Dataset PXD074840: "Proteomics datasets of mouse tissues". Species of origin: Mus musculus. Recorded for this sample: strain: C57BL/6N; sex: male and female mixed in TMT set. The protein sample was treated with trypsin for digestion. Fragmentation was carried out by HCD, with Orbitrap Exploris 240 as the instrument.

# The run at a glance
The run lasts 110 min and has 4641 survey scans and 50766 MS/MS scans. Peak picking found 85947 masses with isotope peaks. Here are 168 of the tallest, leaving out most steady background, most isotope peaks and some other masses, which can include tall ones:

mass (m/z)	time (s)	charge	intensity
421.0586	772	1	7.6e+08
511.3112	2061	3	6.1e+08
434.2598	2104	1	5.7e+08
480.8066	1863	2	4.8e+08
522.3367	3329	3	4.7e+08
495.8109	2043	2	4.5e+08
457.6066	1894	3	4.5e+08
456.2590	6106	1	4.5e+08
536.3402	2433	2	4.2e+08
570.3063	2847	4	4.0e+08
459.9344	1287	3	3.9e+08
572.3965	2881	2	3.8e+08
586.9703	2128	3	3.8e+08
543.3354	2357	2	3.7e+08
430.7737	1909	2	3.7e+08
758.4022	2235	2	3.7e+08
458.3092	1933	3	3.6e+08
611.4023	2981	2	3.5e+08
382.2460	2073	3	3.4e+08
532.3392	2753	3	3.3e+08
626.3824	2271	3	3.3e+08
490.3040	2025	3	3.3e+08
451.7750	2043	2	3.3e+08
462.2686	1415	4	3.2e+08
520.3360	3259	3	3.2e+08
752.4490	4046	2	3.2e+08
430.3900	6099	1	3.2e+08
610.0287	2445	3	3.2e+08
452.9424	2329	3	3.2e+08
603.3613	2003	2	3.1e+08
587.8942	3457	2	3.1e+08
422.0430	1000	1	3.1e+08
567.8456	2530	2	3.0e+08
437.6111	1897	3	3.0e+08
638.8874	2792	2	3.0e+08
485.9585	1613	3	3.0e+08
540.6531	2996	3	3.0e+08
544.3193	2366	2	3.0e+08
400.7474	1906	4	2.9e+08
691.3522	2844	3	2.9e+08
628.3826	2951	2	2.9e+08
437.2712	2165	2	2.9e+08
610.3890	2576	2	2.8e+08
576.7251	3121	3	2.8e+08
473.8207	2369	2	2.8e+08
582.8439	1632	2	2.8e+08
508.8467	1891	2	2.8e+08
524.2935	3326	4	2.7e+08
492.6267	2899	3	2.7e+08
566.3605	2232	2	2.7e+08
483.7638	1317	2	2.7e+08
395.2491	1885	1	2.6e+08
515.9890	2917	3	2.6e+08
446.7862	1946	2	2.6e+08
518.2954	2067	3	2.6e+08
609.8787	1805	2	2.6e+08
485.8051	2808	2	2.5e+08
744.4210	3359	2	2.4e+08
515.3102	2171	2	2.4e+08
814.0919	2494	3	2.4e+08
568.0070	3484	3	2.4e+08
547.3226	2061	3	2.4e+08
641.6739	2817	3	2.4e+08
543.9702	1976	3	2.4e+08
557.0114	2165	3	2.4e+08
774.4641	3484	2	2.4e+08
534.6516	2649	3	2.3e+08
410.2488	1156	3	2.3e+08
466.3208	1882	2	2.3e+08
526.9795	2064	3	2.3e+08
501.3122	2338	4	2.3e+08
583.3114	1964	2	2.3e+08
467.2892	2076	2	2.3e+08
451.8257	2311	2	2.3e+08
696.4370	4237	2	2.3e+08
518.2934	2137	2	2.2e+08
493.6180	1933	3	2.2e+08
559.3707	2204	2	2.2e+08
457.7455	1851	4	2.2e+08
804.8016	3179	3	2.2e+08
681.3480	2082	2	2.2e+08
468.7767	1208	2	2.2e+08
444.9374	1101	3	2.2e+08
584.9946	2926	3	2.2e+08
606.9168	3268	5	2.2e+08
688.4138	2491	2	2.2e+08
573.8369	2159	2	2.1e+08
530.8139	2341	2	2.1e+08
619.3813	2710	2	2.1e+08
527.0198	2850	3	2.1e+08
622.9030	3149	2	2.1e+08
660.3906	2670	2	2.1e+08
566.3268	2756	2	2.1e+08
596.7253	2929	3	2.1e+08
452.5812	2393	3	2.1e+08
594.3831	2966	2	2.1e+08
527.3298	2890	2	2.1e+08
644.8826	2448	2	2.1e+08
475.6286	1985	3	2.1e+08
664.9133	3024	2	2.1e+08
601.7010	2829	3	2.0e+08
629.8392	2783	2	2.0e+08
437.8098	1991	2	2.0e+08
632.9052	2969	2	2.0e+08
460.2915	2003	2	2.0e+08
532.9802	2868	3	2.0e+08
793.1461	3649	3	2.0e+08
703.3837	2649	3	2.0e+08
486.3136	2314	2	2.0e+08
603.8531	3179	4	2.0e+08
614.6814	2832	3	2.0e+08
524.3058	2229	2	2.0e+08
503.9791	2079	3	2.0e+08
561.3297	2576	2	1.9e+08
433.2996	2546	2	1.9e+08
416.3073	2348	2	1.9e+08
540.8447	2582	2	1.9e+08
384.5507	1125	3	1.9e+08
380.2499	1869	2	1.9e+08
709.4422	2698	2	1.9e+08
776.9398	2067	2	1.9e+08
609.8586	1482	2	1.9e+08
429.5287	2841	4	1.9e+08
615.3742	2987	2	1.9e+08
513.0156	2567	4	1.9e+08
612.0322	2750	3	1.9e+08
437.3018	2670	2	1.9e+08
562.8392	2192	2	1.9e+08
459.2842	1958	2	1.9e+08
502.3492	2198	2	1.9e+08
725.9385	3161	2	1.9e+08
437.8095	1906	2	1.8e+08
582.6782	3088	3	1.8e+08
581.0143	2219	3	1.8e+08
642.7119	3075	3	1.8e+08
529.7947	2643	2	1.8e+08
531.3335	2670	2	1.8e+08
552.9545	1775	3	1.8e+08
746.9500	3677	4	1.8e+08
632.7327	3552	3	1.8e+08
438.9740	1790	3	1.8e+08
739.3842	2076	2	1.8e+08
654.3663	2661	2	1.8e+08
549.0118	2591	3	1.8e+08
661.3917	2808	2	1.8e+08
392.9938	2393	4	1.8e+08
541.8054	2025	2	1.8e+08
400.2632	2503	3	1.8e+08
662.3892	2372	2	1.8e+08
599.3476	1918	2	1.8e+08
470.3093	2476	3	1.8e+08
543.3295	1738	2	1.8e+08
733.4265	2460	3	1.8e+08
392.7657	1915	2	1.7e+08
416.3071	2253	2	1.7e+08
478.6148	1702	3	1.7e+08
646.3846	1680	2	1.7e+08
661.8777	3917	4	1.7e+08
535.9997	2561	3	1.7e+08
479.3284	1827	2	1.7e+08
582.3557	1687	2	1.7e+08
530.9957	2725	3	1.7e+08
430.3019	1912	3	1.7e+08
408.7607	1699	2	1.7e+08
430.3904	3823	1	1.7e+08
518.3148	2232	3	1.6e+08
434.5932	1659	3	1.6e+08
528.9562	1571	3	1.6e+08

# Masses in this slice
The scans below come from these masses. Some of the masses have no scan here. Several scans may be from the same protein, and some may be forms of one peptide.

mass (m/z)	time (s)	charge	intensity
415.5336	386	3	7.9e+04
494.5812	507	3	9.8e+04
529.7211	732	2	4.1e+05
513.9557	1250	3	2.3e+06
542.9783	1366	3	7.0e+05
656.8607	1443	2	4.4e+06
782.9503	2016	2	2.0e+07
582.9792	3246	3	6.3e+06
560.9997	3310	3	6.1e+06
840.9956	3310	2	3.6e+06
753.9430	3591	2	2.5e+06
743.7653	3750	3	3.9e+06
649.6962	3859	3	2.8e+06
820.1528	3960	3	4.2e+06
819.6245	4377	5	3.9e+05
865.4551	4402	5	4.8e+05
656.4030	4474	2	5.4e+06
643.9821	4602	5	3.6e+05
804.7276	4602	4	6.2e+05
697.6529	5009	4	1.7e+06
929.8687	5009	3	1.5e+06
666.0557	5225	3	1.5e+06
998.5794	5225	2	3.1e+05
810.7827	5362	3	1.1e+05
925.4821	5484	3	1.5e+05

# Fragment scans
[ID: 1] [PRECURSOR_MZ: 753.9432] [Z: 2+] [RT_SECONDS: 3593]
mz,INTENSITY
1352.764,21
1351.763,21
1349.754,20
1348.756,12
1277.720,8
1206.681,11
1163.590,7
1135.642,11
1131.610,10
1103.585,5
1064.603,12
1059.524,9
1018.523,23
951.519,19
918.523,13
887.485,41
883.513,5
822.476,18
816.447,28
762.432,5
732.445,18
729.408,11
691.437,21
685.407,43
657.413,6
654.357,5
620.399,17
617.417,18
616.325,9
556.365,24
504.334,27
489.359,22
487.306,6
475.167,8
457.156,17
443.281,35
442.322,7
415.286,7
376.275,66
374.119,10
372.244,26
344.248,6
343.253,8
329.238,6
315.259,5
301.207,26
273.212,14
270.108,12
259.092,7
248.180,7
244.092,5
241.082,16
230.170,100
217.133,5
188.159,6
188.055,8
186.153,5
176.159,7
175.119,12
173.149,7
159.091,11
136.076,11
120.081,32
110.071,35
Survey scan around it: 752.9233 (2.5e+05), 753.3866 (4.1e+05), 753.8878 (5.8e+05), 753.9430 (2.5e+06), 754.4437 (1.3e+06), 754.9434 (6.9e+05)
Fragment matches:
376.275	y1
489.359	y2
620.399	y3
691.437	y4
822.476	y5
951.519	y6
1064.603	y7
1135.642	y8
1206.681	y9
301.207	b1
372.244	b2
443.281	b3
556.365	b4
685.407	b5
816.447	b6
887.485	b7
1018.523	b8
1131.610	b9
273.212	a1
344.248	a2
415.286	a3
657.413	a5
230.170	intact tag
Ranked matches:
  (tmt)-AAALEMAMIK(tmt) (confident)
Protein: a variant or close relative of Acyl-CoA dehydrogenase family member 10 (Acad10, Q8K370)

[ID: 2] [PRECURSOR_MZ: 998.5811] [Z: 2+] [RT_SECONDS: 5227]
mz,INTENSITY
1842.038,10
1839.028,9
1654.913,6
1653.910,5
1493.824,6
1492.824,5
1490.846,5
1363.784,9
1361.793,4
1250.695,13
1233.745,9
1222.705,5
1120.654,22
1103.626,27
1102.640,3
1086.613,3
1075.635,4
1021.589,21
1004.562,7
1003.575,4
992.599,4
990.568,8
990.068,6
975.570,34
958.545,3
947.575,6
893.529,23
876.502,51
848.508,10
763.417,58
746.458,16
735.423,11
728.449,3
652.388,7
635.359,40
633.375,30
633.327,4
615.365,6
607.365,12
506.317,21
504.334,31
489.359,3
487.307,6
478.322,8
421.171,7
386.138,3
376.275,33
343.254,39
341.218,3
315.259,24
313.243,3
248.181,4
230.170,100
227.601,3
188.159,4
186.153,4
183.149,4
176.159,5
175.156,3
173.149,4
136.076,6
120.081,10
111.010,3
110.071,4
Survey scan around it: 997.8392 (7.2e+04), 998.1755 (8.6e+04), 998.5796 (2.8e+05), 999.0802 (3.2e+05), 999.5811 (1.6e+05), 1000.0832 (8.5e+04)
Fragment matches:
376.275	y1
504.334	y2
633.375	y3
746.458	y4
893.529	y5
1021.589	y6
1120.654	y7
1233.745	y8
1361.793	y9
1490.846	y10
1653.910	y11
343.254	b1
506.317	b2
635.359	b3
763.417	b4
876.502	b5
975.570	b6
1103.626	b7
1250.695	b8
1363.784	b9
1492.824	b10
487.307	y2-NH3
615.365	y3-H2O
728.449	y4-H2O
1003.575	y6-H2O
1004.562	y6-NH3
1102.640	y7-H2O
958.545	b6-NH3
315.259	a1
478.322	a2
607.365	a3
735.423	a4
848.508	a5
947.575	a6
1075.635	a7
1222.705	a8
990.068	parent-NH3²⁺
341.218	QLV internal
421.171	YEQ internal
120.081	immonium F
136.076	immonium Y
230.170	intact tag
990.568	parent-NH3²⁺ isotope
1493.824	b10 isotope
1654.913	y11 isotope
Ranked matches:
  (tmt)-LYEQLVQFIEQK(tmt) (confident)
Protein: Acyl-CoA dehydrogenase family member 10 (Acad10, Q8K370)

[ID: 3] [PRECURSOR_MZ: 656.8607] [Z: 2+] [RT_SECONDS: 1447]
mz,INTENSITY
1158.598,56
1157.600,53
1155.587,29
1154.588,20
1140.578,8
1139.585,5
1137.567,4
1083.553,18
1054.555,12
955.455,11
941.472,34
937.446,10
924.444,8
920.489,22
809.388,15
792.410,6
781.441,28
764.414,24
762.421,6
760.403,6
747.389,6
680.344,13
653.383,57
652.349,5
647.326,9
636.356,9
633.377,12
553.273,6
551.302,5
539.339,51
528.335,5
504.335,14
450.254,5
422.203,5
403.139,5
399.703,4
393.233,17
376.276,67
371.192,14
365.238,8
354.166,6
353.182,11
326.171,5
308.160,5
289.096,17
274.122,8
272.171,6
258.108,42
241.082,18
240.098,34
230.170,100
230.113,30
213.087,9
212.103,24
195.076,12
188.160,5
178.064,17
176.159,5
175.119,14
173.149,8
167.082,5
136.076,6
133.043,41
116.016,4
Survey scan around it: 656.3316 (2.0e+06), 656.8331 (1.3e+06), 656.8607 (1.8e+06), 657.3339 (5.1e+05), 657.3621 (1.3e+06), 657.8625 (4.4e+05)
Fragment matches:
376.276	y1
504.335	y2
633.377	y3
762.421	y4
920.489	y6
393.233	b1
450.254	b2
551.302	b3
680.344	b4
809.388	b5
937.446	b6
365.238	a1
652.349	a4
136.076	immonium Y
230.170	intact tag
Ranked matches:
  (tmt)-YGTEEQK(tmt) (confident)
Protein: Acyl-CoA dehydrogenase family member 10 (Acad10, Q8K370)

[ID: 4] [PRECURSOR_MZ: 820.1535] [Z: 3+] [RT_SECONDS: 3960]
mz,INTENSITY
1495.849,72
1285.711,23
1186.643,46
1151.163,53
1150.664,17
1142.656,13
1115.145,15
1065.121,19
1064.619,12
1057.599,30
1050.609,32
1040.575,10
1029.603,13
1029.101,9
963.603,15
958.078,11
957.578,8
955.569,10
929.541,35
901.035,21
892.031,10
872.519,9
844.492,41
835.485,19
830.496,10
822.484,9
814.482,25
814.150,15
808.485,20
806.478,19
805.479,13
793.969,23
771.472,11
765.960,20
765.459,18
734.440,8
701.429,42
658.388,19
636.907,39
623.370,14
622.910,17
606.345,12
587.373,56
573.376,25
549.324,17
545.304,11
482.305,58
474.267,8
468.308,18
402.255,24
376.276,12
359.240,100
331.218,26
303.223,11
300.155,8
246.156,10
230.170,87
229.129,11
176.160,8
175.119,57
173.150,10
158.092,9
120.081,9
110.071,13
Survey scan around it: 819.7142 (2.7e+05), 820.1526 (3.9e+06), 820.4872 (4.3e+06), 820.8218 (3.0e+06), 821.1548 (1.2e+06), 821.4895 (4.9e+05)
Fragment matches:
175.119	y1
246.156	y2
359.240	y3
474.267	y4
545.304	y5
658.388	y6
771.472	y7
872.519	y8
929.541	y9
1057.599	y10
1186.643	y11
1285.711	y12
1495.849	y14
955.569	y16²⁺
1029.101	y17²⁺
1064.619	y18²⁺
331.218	b1
402.255	b2
549.324	b3
606.345	b4
963.603	b5
482.305	b5²⁺
587.373	b7²⁺
636.907	b8²⁺
701.429	b9²⁺
765.459	b10²⁺
793.969	b11²⁺
844.492	b12²⁺
901.035	b13²⁺
957.578	b14²⁺
1050.609	b16²⁺
158.092	y1-NH3
229.129	y2-NH3
1040.575	y10-NH3
835.485	b12-H2O²⁺
892.031	b13-H2O²⁺
303.223	a1
814.150	parent-H2O³⁺
814.482	parent-NH3³⁺
300.155	LAD internal
120.081	immonium F
230.170	intact tag
765.960	b10²⁺ isotope
958.078	b14²⁺ isotope
1029.603	y17²⁺ isotope
1065.121	y18²⁺ isotope
Ranked matches:
  (tmt)-TAFGK(tmt)PLVEQGTILADIAR (confident)
Protein: Acyl-CoA dehydrogenase family member 10 (Acad10, Q8K370)

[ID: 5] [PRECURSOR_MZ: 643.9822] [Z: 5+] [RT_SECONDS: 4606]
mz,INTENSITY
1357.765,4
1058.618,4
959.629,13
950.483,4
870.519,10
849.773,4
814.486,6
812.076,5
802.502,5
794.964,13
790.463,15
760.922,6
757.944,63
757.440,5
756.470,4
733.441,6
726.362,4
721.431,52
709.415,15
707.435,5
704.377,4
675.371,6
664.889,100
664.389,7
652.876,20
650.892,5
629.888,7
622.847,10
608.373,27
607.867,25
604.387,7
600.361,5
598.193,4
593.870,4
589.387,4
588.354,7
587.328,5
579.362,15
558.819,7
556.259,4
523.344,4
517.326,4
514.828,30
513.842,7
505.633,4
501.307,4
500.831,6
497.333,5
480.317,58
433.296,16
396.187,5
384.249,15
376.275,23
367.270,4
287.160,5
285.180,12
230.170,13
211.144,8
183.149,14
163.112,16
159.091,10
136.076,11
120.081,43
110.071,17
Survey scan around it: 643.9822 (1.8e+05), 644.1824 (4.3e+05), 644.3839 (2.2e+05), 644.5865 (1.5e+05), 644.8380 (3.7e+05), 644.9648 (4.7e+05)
Fragment matches:
376.275	y1
367.270	y2²⁺
959.629	y4
480.317	y4²⁺
588.354	y6²⁺
652.876	y7²⁺
709.415	y8²⁺
757.944	y9²⁺
505.633	y9³⁺
814.486	y10²⁺
514.828	b6²⁺
607.867	b7²⁺
664.889	b8²⁺
721.431	b9²⁺
794.964	b10²⁺
183.149	LP-CO internal
211.144	LP internal
556.259	PLETD internal
120.081	immonium F
159.091	immonium W
230.170	intact tag
608.373	b7²⁺ isotope
Ranked matches:
  (tmt)-AK(tmt)AEGLWNLFLPLETDPEK(tmt)K(tmt) (confident)
Protein: Acyl-CoA dehydrogenase family member 10 (Acad10, Q8K370)

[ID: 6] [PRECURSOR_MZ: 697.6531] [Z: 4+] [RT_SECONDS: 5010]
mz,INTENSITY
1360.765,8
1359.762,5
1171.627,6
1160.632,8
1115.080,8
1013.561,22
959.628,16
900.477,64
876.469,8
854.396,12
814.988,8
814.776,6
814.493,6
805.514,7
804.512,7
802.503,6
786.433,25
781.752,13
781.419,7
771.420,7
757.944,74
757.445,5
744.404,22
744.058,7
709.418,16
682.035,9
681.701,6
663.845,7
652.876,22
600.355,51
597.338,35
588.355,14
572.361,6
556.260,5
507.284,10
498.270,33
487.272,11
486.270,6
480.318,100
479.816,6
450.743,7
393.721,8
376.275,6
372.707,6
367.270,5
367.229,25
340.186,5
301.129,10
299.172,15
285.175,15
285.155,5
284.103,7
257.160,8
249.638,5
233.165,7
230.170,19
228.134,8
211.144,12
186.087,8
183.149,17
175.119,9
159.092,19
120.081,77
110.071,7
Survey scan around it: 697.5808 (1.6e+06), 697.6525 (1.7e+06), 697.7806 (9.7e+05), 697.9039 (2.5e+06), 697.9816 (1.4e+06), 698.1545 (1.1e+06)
Compared with scan 5, the neutral mass is about 428.29 Da lighter. The peaks in common include that scan's y2²⁺, y4, y4²⁺, y6²⁺, y7²⁺, y8²⁺, y9²⁺ and y10²⁺.
Fragment matches:
376.275	y1
367.270	y2²⁺
959.628	y4
480.318	y4²⁺
588.355	y6²⁺
652.876	y7²⁺
709.418	y8²⁺
757.944	y9²⁺
814.493	y10²⁺
487.272	b3
600.355	b4
786.433	b5
900.477	b6
1013.561	b7
1160.632	b8
572.361	a4
183.149	LP-CO internal
211.144	LP internal
228.134	NL internal
301.129	WN internal
340.186	PLE internal
556.260	PLETD internal
120.081	immonium F
159.092	immonium W
230.170	intact tag
814.988	y10²⁺ isotope
Ranked matches:
  (tmt)-AEGLWNLFLPLETDPEK(tmt)K(tmt) (confident)
Protein: Acyl-CoA dehydrogenase family member 10 (Acad10, Q8K370)

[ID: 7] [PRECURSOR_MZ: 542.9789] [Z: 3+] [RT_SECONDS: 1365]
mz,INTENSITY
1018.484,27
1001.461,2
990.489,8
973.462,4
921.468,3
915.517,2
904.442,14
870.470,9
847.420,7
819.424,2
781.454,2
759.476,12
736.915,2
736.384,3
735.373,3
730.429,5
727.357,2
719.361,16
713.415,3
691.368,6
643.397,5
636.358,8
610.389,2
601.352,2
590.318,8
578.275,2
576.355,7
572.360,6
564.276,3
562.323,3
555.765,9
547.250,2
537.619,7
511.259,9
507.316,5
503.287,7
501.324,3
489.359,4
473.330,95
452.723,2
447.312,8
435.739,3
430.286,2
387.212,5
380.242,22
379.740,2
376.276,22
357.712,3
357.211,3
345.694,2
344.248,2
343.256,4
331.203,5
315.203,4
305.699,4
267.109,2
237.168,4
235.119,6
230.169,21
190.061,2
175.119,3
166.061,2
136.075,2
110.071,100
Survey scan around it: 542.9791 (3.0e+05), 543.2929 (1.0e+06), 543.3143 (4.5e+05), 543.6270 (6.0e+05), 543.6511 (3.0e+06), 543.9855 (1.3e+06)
Fragment matches:
376.276	y1
447.312	y2
576.355	y3
713.415	y4
357.211	y4²⁺
430.286	b2
501.324	b3
572.360	b4
643.397	b5
730.429	b6
590.318	y10-H2O²⁺
473.330	a3
267.109	HE internal
110.071	immonium H
230.169	intact tag
Ranked matches:
  (tmt)-TVAAASPSHEAK(tmt) (confident)
Protein: Acyl-CoA dehydrogenase family member 10 (Acad10, Q8K370)

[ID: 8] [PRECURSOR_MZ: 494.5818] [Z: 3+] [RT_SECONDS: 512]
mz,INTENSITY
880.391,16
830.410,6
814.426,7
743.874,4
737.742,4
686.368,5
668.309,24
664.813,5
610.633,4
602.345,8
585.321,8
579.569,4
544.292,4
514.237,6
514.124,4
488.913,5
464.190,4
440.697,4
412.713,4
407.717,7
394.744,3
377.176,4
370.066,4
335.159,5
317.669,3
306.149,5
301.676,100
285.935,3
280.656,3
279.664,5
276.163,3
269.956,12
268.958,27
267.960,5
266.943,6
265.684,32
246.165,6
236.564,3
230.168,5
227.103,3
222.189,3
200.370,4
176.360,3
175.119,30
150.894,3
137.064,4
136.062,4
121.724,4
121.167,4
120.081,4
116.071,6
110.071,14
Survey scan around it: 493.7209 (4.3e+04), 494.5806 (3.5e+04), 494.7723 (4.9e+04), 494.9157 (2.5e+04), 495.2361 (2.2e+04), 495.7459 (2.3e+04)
Fragment matches:
175.119	y1
377.176	y3
514.237	y4
306.149	y5²⁺
668.309	y6
880.391	y8
440.697	y8²⁺
602.345	b3
301.676	b3²⁺
814.426	b5
407.717	b5²⁺
137.064	y2-NH3²⁺
585.321	b3-NH3
110.071	immonium H
230.168	intact tag
Ranked matches:
  (tmt)-RTDPDGPHSDR (confident)
Protein: Dipeptidyl peptidase 8 (Dpp8, Q80YA7)

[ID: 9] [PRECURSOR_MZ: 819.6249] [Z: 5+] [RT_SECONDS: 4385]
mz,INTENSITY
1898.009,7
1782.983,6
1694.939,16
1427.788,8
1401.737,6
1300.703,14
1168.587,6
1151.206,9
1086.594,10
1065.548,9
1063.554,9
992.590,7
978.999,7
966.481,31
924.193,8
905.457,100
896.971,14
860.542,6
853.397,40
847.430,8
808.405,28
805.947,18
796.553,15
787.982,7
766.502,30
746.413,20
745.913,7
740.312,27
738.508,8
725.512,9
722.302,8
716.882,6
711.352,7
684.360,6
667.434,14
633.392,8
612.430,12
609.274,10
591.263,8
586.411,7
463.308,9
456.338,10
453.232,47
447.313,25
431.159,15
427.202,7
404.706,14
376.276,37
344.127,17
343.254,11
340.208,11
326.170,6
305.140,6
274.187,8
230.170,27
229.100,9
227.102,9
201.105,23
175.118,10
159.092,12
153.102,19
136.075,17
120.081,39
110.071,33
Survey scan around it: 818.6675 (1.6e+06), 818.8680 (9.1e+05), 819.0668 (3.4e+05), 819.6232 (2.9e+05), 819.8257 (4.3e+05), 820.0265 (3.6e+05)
Fragment matches:
175.118	y1
274.187	y2
711.352	y7
808.405	y8
404.706	y8²⁺
905.457	y9
453.232	y9²⁺
609.274	b5
305.140	b5²⁺
740.312	b6
853.397	b7
427.202	b7²⁺
966.481	b8
1065.548	b9
591.263	b5-H2O
722.302	b6-H2O
201.105	PM-CO internal
229.100	PM internal
344.127	PMD internal
431.159	PMDS internal
110.071	immonium H
120.081	immonium F
Ranked matches:
  HQQQSMLLVPMDSPGITVIRPLSVFGLEDPPGGHGEVR (probable)
Protein: Acyl-CoA dehydrogenase family member 10 (Acad10, Q8K370)

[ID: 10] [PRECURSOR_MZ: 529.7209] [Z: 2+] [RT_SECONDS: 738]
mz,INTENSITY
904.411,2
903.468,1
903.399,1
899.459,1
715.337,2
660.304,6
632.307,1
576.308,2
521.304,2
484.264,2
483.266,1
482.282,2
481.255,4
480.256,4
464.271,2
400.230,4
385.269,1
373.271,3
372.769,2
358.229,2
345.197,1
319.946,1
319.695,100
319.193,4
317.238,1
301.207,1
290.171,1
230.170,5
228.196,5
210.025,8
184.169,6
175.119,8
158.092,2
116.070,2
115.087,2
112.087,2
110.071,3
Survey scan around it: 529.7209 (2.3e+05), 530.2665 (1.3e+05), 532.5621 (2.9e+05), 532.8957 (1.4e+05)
Fragment matches: -
Ranked matches: unidentified

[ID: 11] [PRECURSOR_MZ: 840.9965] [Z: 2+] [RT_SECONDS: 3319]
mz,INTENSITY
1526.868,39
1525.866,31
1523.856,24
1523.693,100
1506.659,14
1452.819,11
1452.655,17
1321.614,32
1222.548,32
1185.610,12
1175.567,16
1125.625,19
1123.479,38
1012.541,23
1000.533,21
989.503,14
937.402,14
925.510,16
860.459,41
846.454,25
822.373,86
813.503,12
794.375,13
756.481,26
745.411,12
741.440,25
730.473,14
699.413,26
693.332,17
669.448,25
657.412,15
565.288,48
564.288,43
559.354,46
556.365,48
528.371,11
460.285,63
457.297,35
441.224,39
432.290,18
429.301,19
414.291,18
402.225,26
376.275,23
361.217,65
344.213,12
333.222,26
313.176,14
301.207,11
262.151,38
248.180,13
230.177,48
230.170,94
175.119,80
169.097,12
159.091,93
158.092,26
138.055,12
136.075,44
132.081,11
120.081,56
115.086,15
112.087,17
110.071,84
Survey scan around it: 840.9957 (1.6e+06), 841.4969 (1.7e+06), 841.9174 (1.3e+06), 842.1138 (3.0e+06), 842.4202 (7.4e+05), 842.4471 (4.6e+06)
Fragment matches:
175.119	y1
699.413	y7
925.510	y9
1012.541	y10
1125.625	y11
344.213	b2
457.297	b3
556.365	b4
669.448	b5
756.481	b6
158.092	y1-NH3
429.301	a3
528.371	a4
112.087	immonium R-NH3
230.170	intact tag
Ranked matches:
  (tmt)-GGLVISPEGLSPAVR (confident)
Protein: Acyl-CoA dehydrogenase family member 10 (Acad10, Q8K370)

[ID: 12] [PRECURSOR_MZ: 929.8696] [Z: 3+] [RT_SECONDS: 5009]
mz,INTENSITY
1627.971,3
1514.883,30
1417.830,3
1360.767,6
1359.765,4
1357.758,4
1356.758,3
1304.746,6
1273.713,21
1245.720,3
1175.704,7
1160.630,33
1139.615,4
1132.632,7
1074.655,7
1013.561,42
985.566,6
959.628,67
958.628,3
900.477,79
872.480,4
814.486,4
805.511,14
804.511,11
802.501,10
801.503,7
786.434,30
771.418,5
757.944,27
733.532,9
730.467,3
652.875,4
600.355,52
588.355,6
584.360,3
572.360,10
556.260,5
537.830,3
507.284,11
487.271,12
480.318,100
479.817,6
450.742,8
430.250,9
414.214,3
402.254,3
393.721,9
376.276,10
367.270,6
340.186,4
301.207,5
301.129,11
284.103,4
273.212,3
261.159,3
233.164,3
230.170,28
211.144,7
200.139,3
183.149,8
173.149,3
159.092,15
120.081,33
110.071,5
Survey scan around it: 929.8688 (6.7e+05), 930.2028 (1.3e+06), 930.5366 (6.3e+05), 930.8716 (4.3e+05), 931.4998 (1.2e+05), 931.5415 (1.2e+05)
The same neutral mass as scan 6, at another charge and at about the same time. Shared peaks include that scan's y1, y2²⁺, y4, y4²⁺, y6²⁺, y7²⁺, y9²⁺ and y10²⁺.
Fragment matches:
376.276	y1
733.532	y2
367.270	y2²⁺
959.628	y4
480.318	y4²⁺
1074.655	y5
537.830	y5²⁺
1175.704	y6
588.355	y6²⁺
1304.746	y7
652.875	y7²⁺
1417.830	y8
1514.883	y9
757.944	y9²⁺
1627.971	y10
814.486	y10²⁺
301.207	b1
430.250	b2
487.271	b3
600.355	b4
786.434	b5
900.477	b6
1013.561	b7
1160.630	b8
1273.713	b9
273.212	a1
402.254	a2
572.360	a4
872.480	a6
985.566	a7
1132.632	a8
1245.720	a9
183.149	LP-CO internal
211.144	LP internal
233.164	LF-CO internal
261.159	LF internal
301.129	WN internal
340.186	PLE internal
414.214	LWN internal
556.260	PLETD internal
584.360	PEK(tmt) internal
120.081	immonium F
159.092	immonium W
230.170	intact tag
Ranked matches:
  (tmt)-AEGLWNLFLPLETDPEK(tmt)K(tmt) (confident)
Protein: Acyl-CoA dehydrogenase family member 10 (Acad10, Q8K370)

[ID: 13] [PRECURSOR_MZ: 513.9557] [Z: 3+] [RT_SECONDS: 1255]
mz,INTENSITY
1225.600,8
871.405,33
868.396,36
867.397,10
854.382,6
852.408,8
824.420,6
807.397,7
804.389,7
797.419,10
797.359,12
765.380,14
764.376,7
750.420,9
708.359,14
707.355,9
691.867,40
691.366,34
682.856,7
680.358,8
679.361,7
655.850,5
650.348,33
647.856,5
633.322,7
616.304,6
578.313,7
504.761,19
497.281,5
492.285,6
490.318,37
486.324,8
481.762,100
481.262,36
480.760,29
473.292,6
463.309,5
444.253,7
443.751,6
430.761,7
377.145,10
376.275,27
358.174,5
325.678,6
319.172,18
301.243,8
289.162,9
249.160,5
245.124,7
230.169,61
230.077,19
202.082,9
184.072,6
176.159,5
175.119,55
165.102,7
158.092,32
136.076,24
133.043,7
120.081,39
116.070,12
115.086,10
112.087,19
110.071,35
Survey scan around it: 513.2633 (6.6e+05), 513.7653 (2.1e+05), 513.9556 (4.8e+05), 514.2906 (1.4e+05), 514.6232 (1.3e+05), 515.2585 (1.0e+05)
Fragment matches:
175.119	y1
430.761	y5²⁺
680.358	b4
647.856	b7²⁺
158.092	y1-NH3
112.087	immonium R-NH3
136.076	immonium Y
230.169	intact tag
Ranked matches:
  (tmt)-YGTEEQK(tmt)AR (probable)
Protein: Acyl-CoA dehydrogenase family member 10 (Acad10, Q8K370)

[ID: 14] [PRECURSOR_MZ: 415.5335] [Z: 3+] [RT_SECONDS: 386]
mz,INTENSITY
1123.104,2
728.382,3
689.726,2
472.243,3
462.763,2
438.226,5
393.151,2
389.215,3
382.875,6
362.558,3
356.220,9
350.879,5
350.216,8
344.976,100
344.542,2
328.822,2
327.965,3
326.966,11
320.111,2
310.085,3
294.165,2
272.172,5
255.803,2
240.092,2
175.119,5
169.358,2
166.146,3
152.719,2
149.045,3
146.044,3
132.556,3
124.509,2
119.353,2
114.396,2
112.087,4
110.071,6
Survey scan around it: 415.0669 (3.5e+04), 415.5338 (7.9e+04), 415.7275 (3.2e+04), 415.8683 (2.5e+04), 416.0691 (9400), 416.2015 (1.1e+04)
Fragment matches: -
Ranked matches: unassigned

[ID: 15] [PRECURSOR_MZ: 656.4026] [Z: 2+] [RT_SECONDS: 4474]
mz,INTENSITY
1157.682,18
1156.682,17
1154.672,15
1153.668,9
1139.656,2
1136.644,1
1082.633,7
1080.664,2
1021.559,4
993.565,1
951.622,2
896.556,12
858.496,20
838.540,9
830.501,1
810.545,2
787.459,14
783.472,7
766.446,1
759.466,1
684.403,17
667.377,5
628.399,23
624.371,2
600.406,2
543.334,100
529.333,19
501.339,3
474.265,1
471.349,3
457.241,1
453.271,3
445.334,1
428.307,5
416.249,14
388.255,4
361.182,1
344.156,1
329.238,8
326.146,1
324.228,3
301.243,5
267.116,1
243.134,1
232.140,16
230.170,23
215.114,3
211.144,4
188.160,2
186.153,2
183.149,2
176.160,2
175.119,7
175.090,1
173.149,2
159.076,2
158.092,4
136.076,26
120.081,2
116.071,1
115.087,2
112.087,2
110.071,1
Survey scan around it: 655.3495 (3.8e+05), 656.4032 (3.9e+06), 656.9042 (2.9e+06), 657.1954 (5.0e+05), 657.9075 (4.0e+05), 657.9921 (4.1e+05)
Fragment matches:
175.119	y1
232.140	y2
361.182	y3
474.265	y4
684.403	y6
783.472	y7
896.556	y8
416.249	b1
529.333	b2
628.399	b3
838.540	b5
951.622	b6
1080.664	b7
158.092	y1-NH3
215.114	y2-NH3
344.156	y3-NH3
457.241	y4-NH3
667.377	y6-NH3
766.446	y7-NH3
388.255	a1
501.339	a2
600.406	a3
810.545	a5
324.228	PLL internal
453.271	PLLE internal
112.087	immonium R-NH3
230.170	intact tag
Ranked matches:
  (tmt)-WLVPLLEGR (confident)
Protein: Acyl-CoA dehydrogenase family member 10 (Acad10, Q8K370)

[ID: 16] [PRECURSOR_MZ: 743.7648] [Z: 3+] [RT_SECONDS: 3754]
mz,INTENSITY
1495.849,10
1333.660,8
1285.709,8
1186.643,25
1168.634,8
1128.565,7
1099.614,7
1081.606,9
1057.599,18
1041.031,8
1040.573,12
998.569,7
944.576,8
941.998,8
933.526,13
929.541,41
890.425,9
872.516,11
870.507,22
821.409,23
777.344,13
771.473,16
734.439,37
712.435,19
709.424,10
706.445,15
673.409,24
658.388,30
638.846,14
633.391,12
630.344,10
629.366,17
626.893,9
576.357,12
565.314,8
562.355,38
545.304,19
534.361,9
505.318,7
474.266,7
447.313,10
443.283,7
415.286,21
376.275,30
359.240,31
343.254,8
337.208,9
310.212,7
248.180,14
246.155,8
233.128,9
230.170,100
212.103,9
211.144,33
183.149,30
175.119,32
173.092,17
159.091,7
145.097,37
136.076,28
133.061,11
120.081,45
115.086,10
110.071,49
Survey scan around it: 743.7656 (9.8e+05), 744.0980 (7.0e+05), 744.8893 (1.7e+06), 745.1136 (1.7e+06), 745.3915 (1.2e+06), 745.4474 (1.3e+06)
Against scan 4, the neutral mass is about 229.17 Da lighter. Recurring here: scan 4's y6, y7, y8, y9, y10, y11, y12 and y14. Shifted by that mass: scan 4's b2 to 173.092, b5 to 734.439.
Fragment matches:
175.119	y1
246.155	y2
359.240	y3
474.266	y4
545.304	y5
658.388	y6
771.473	y7
872.516	y8
929.541	y9
1057.599	y10
1186.643	y11
1285.709	y12
1495.849	y14
173.092	b2
734.439	b5
944.576	b7
1040.573	y10-NH3
1168.634	y11-H2O
145.097	a2
706.445	a5
310.212	PLV internal
562.355	FGK(tmt) internal
633.391	AFGK(tmt) internal
120.081	immonium F
230.170	intact tag
Ranked matches:
  TAFGK(tmt)PLVEQGTILADIAR (confident)
Protein: Acyl-CoA dehydrogenase family member 10 (Acad10, Q8K370)

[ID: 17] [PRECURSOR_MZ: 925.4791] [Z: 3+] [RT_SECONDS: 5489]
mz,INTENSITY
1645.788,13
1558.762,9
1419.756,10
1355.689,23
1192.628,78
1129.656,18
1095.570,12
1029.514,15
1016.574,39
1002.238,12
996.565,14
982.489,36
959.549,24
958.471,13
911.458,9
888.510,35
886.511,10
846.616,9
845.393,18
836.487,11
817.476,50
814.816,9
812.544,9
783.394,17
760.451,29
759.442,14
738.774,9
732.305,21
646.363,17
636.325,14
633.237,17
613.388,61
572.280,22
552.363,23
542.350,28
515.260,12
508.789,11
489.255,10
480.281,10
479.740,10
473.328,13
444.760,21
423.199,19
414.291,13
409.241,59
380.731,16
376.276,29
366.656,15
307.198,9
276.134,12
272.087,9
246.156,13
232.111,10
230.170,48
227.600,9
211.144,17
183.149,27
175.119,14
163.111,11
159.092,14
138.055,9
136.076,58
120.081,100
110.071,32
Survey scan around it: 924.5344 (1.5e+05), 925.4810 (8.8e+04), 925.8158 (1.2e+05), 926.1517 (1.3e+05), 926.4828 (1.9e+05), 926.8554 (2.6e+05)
Fragment matches:
175.119	y1
246.156	y2
489.255	y4
636.325	y5
783.394	y6
911.458	y7
982.489	y8
1095.570	y9
1192.628	y10
1355.689	y11
414.291	b2
542.350	b3
613.388	b4
760.451	b5
817.476	b6
888.510	b7
959.549	b8
1016.574	b9
1129.656	b10
183.149	PL-CO internal
211.144	PL internal
276.134	QF internal
423.199	QFF internal
120.081	immonium F
136.076	immonium Y
159.092	immonium W
230.170	intact tag
Ranked matches:
  (tmt)-AIQAFGAAGLSSDYPLAQFFGWAR isolated at M+1 (confident)
Protein: Acyl-CoA dehydrogenase family member 10 (Acad10, Q8K370)

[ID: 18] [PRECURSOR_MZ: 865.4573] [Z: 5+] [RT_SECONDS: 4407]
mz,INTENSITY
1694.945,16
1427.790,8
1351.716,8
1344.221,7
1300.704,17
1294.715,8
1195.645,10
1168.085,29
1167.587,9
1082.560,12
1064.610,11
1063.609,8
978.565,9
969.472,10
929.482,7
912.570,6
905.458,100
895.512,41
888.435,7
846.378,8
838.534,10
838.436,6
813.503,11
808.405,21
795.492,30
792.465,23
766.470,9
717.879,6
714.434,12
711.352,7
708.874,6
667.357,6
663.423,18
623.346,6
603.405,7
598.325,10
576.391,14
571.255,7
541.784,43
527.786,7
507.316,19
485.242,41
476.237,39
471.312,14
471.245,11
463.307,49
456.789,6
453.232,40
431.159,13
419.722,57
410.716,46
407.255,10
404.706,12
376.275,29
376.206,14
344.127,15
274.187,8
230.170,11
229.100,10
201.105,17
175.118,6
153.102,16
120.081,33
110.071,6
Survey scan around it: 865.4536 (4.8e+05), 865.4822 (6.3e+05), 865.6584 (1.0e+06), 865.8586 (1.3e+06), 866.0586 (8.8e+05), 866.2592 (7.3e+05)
Compared with scan 9, the neutral mass is about 229.16 Da heavier. Shared peaks include that scan's y1, y2, y7, y8, y8²⁺, y9 and y9²⁺. Moved by the same mass, divided by the ion's charge: scan 9's b5 to 838.436, b5²⁺ to 419.722, b6 to 969.472, b7 to 1082.560, b7²⁺ to 541.784.
Fragment matches:
175.118	y1
274.187	y2
711.352	y7
808.405	y8
404.706	y8²⁺
905.458	y9
453.232	y9²⁺
623.346	b3
376.206	b4²⁺
838.436	b5
419.722	b5²⁺
969.472	b6
485.242	b6²⁺
1082.560	b7
541.784	b7²⁺
1195.645	b8
598.325	b8²⁺
1294.715	b9
888.435	y9-NH3
410.716	b5-H2O²⁺
476.237	b6-H2O²⁺
201.105	PM-CO internal
229.100	PM internal
344.127	PMD internal
431.159	PMDS internal
110.071	immonium H
120.081	immonium F
230.170	intact tag
Ranked matches:
  (tmt)-HQQQSMLLVPMDSPGITVIRPLSVFGLEDPPGGHGEVR (probable)
Protein: Acyl-CoA dehydrogenase family member 10 (Acad10, Q8K370)

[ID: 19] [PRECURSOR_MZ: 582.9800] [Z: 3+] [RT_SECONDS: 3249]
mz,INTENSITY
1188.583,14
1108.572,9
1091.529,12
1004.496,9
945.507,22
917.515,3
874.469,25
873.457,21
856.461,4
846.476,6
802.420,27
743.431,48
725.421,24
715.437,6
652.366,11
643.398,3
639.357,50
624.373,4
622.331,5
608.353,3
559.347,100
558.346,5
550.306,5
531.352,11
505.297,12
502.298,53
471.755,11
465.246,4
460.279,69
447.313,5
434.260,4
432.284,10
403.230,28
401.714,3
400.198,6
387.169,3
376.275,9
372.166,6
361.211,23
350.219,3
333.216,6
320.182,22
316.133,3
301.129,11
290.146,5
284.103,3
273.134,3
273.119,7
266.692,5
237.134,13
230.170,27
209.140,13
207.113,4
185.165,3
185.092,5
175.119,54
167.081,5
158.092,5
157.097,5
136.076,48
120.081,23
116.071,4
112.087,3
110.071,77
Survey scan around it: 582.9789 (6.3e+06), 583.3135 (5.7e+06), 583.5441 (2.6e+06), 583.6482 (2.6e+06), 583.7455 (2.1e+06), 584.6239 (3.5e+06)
Fragment matches:
175.119	y1
290.146	y2
403.230	y3
502.298	y4
639.357	y5
320.182	y5²⁺
802.420	y6
401.714	y6²⁺
873.457	y7
1004.496	y8
1091.529	y9
1188.583	y10
361.211	b1
460.279	b2
559.347	b3
743.431	b5
874.469	b6
945.507	b7
1108.572	b8
158.092	y1-NH3
273.119	y2-NH3
622.331	y5-NH3
725.421	b5-H2O
856.461	b6-H2O
333.216	a1
432.284	a2
531.352	a3
715.437	a5
846.476	a6
917.515	a7
157.097	PS-CO internal
167.081	PS-H2O internal
185.092	PS internal
209.140	HV-CO internal
237.134	HV internal
273.134	YH-CO internal
301.129	YH internal
316.133	PSM internal
350.219	HVI internal
372.166	AYH internal
387.169	PSMA internal
400.198	YHV internal
465.246	HVID internal
110.071	immonium H
112.087	immonium R-NH3
136.076	immonium Y
230.170	intact tag
Ranked matches:
  (tmt)-MVVPSMAYHVIDR (confident)
Protein: Acyl-CoA dehydrogenase family member 10 (Acad10, Q8K370)

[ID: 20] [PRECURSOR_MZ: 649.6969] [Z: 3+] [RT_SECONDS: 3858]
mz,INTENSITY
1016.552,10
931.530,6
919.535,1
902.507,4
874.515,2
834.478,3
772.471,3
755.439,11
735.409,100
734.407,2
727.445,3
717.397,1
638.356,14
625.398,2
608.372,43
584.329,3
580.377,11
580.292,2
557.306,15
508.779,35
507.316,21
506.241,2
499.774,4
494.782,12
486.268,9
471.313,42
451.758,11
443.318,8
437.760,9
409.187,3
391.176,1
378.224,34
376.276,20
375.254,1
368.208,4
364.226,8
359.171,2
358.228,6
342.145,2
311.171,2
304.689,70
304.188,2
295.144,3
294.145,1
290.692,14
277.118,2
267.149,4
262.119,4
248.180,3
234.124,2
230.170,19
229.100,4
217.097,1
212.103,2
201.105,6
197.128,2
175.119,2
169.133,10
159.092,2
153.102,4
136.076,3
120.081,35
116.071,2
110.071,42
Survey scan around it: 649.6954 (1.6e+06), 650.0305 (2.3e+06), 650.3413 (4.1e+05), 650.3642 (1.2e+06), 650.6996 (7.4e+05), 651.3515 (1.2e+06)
Fragment matches: -
Ranked matches: no confident match

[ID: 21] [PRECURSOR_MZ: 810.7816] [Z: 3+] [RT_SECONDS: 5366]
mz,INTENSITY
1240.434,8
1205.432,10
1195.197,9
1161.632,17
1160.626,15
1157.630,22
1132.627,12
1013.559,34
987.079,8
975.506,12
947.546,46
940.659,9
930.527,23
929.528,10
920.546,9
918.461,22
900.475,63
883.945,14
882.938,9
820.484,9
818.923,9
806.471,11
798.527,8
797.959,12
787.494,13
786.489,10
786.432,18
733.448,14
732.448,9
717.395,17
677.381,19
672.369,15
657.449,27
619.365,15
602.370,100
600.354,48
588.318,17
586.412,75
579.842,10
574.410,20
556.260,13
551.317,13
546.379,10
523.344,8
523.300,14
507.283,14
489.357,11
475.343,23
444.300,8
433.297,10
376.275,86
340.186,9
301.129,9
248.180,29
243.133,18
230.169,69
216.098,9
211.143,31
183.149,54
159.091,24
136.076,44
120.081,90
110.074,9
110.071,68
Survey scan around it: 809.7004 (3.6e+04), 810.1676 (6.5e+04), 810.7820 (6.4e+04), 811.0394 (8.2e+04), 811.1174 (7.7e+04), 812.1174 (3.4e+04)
Compared with scan 6, this peptide measures about 357.26 Da lighter. Recurring here: scan 6's b4, b5, b6, b7, b8 and y1. Shifted by that mass: that scan's y4 to 602.370 (y3 here).
Fragment matches:
376.275	y1
602.370	y3
717.395	y4
1157.630	y8
600.354	b4
786.432	b5
900.475	b6
1013.559	b7
1160.626	b8
1132.627	a8
340.186	PLE internal
556.260	PLETD internal
120.081	immonium F
159.091	immonium W
230.169	intact tag
1161.632	b8 isotope
Ranked matches:
  (tmt)-AEGLWNLFLPLETDPEK(tmt) (confident)
Protein: Acyl-CoA dehydrogenase family member 10 (Acad10, Q8K370)

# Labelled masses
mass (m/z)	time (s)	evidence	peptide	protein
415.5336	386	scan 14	unassigned	-
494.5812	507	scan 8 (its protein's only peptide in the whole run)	(tmt)-RTDPDGPHSDR	Dpp8 (rests on one peptide)
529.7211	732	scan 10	unassigned	-
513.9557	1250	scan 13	(tmt)-YGTEEQK(tmt)AR	Acad10
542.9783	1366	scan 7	(tmt)-TVAAASPSHEAK(tmt)	Acad10
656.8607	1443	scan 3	(tmt)-YGTEEQK(tmt)	Acad10
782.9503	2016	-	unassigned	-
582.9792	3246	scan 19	(tmt)-MVVPSMAYHVIDR	Acad10
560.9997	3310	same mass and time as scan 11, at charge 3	(tmt)-GGLVISPEGLSPAVR	Acad10
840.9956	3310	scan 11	(tmt)-GGLVISPEGLSPAVR	Acad10
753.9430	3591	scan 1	(tmt)-AAALEMAMIK(tmt)	a variant or close relative of Acad10
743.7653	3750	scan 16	TAFGK(tmt)PLVEQGTILADIAR	Acad10
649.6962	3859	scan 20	unassigned	-
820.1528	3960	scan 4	(tmt)-TAFGK(tmt)PLVEQGTILADIAR	Acad10
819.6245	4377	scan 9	HQQQSMLLVPMDSPGITVIRPLSVFGLEDPPGGHGEVR	Acad10
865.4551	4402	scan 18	(tmt)-HQQQSMLLVPMDSPGITVIRPLSVFGLEDPPGGHGEVR	Acad10
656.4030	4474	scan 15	(tmt)-WLVPLLEGR	Acad10
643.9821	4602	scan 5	(tmt)-AK(tmt)AEGLWNLFLPLETDPEK(tmt)K(tmt)	Acad10
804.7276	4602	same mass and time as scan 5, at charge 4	(tmt)-AK(tmt)AEGLWNLFLPLETDPEK(tmt)K(tmt)	Acad10
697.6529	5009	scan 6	(tmt)-AEGLWNLFLPLETDPEK(tmt)K(tmt)	Acad10
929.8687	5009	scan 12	(tmt)-AEGLWNLFLPLETDPEK(tmt)K(tmt)	Acad10
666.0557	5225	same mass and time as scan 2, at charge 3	(tmt)-LYEQLVQFIEQK(tmt)	Acad10
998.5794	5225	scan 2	(tmt)-LYEQLVQFIEQK(tmt)	Acad10
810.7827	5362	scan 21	(tmt)-AEGLWNLFLPLETDPEK(tmt)	Acad10
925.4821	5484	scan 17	(tmt)-AIQAFGAAGLSSDYPLAQFFGWAR isolated at M+1	Acad10

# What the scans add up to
- Scans 1, 2, 3, 4, 5, 6, 7, 9, 11, 12, 13, 15, 16, 17, 18, 19 and 21: 14 peptides of Acyl-CoA dehydrogenase family member 10 (Acad10, Q8K370) or of its close relatives.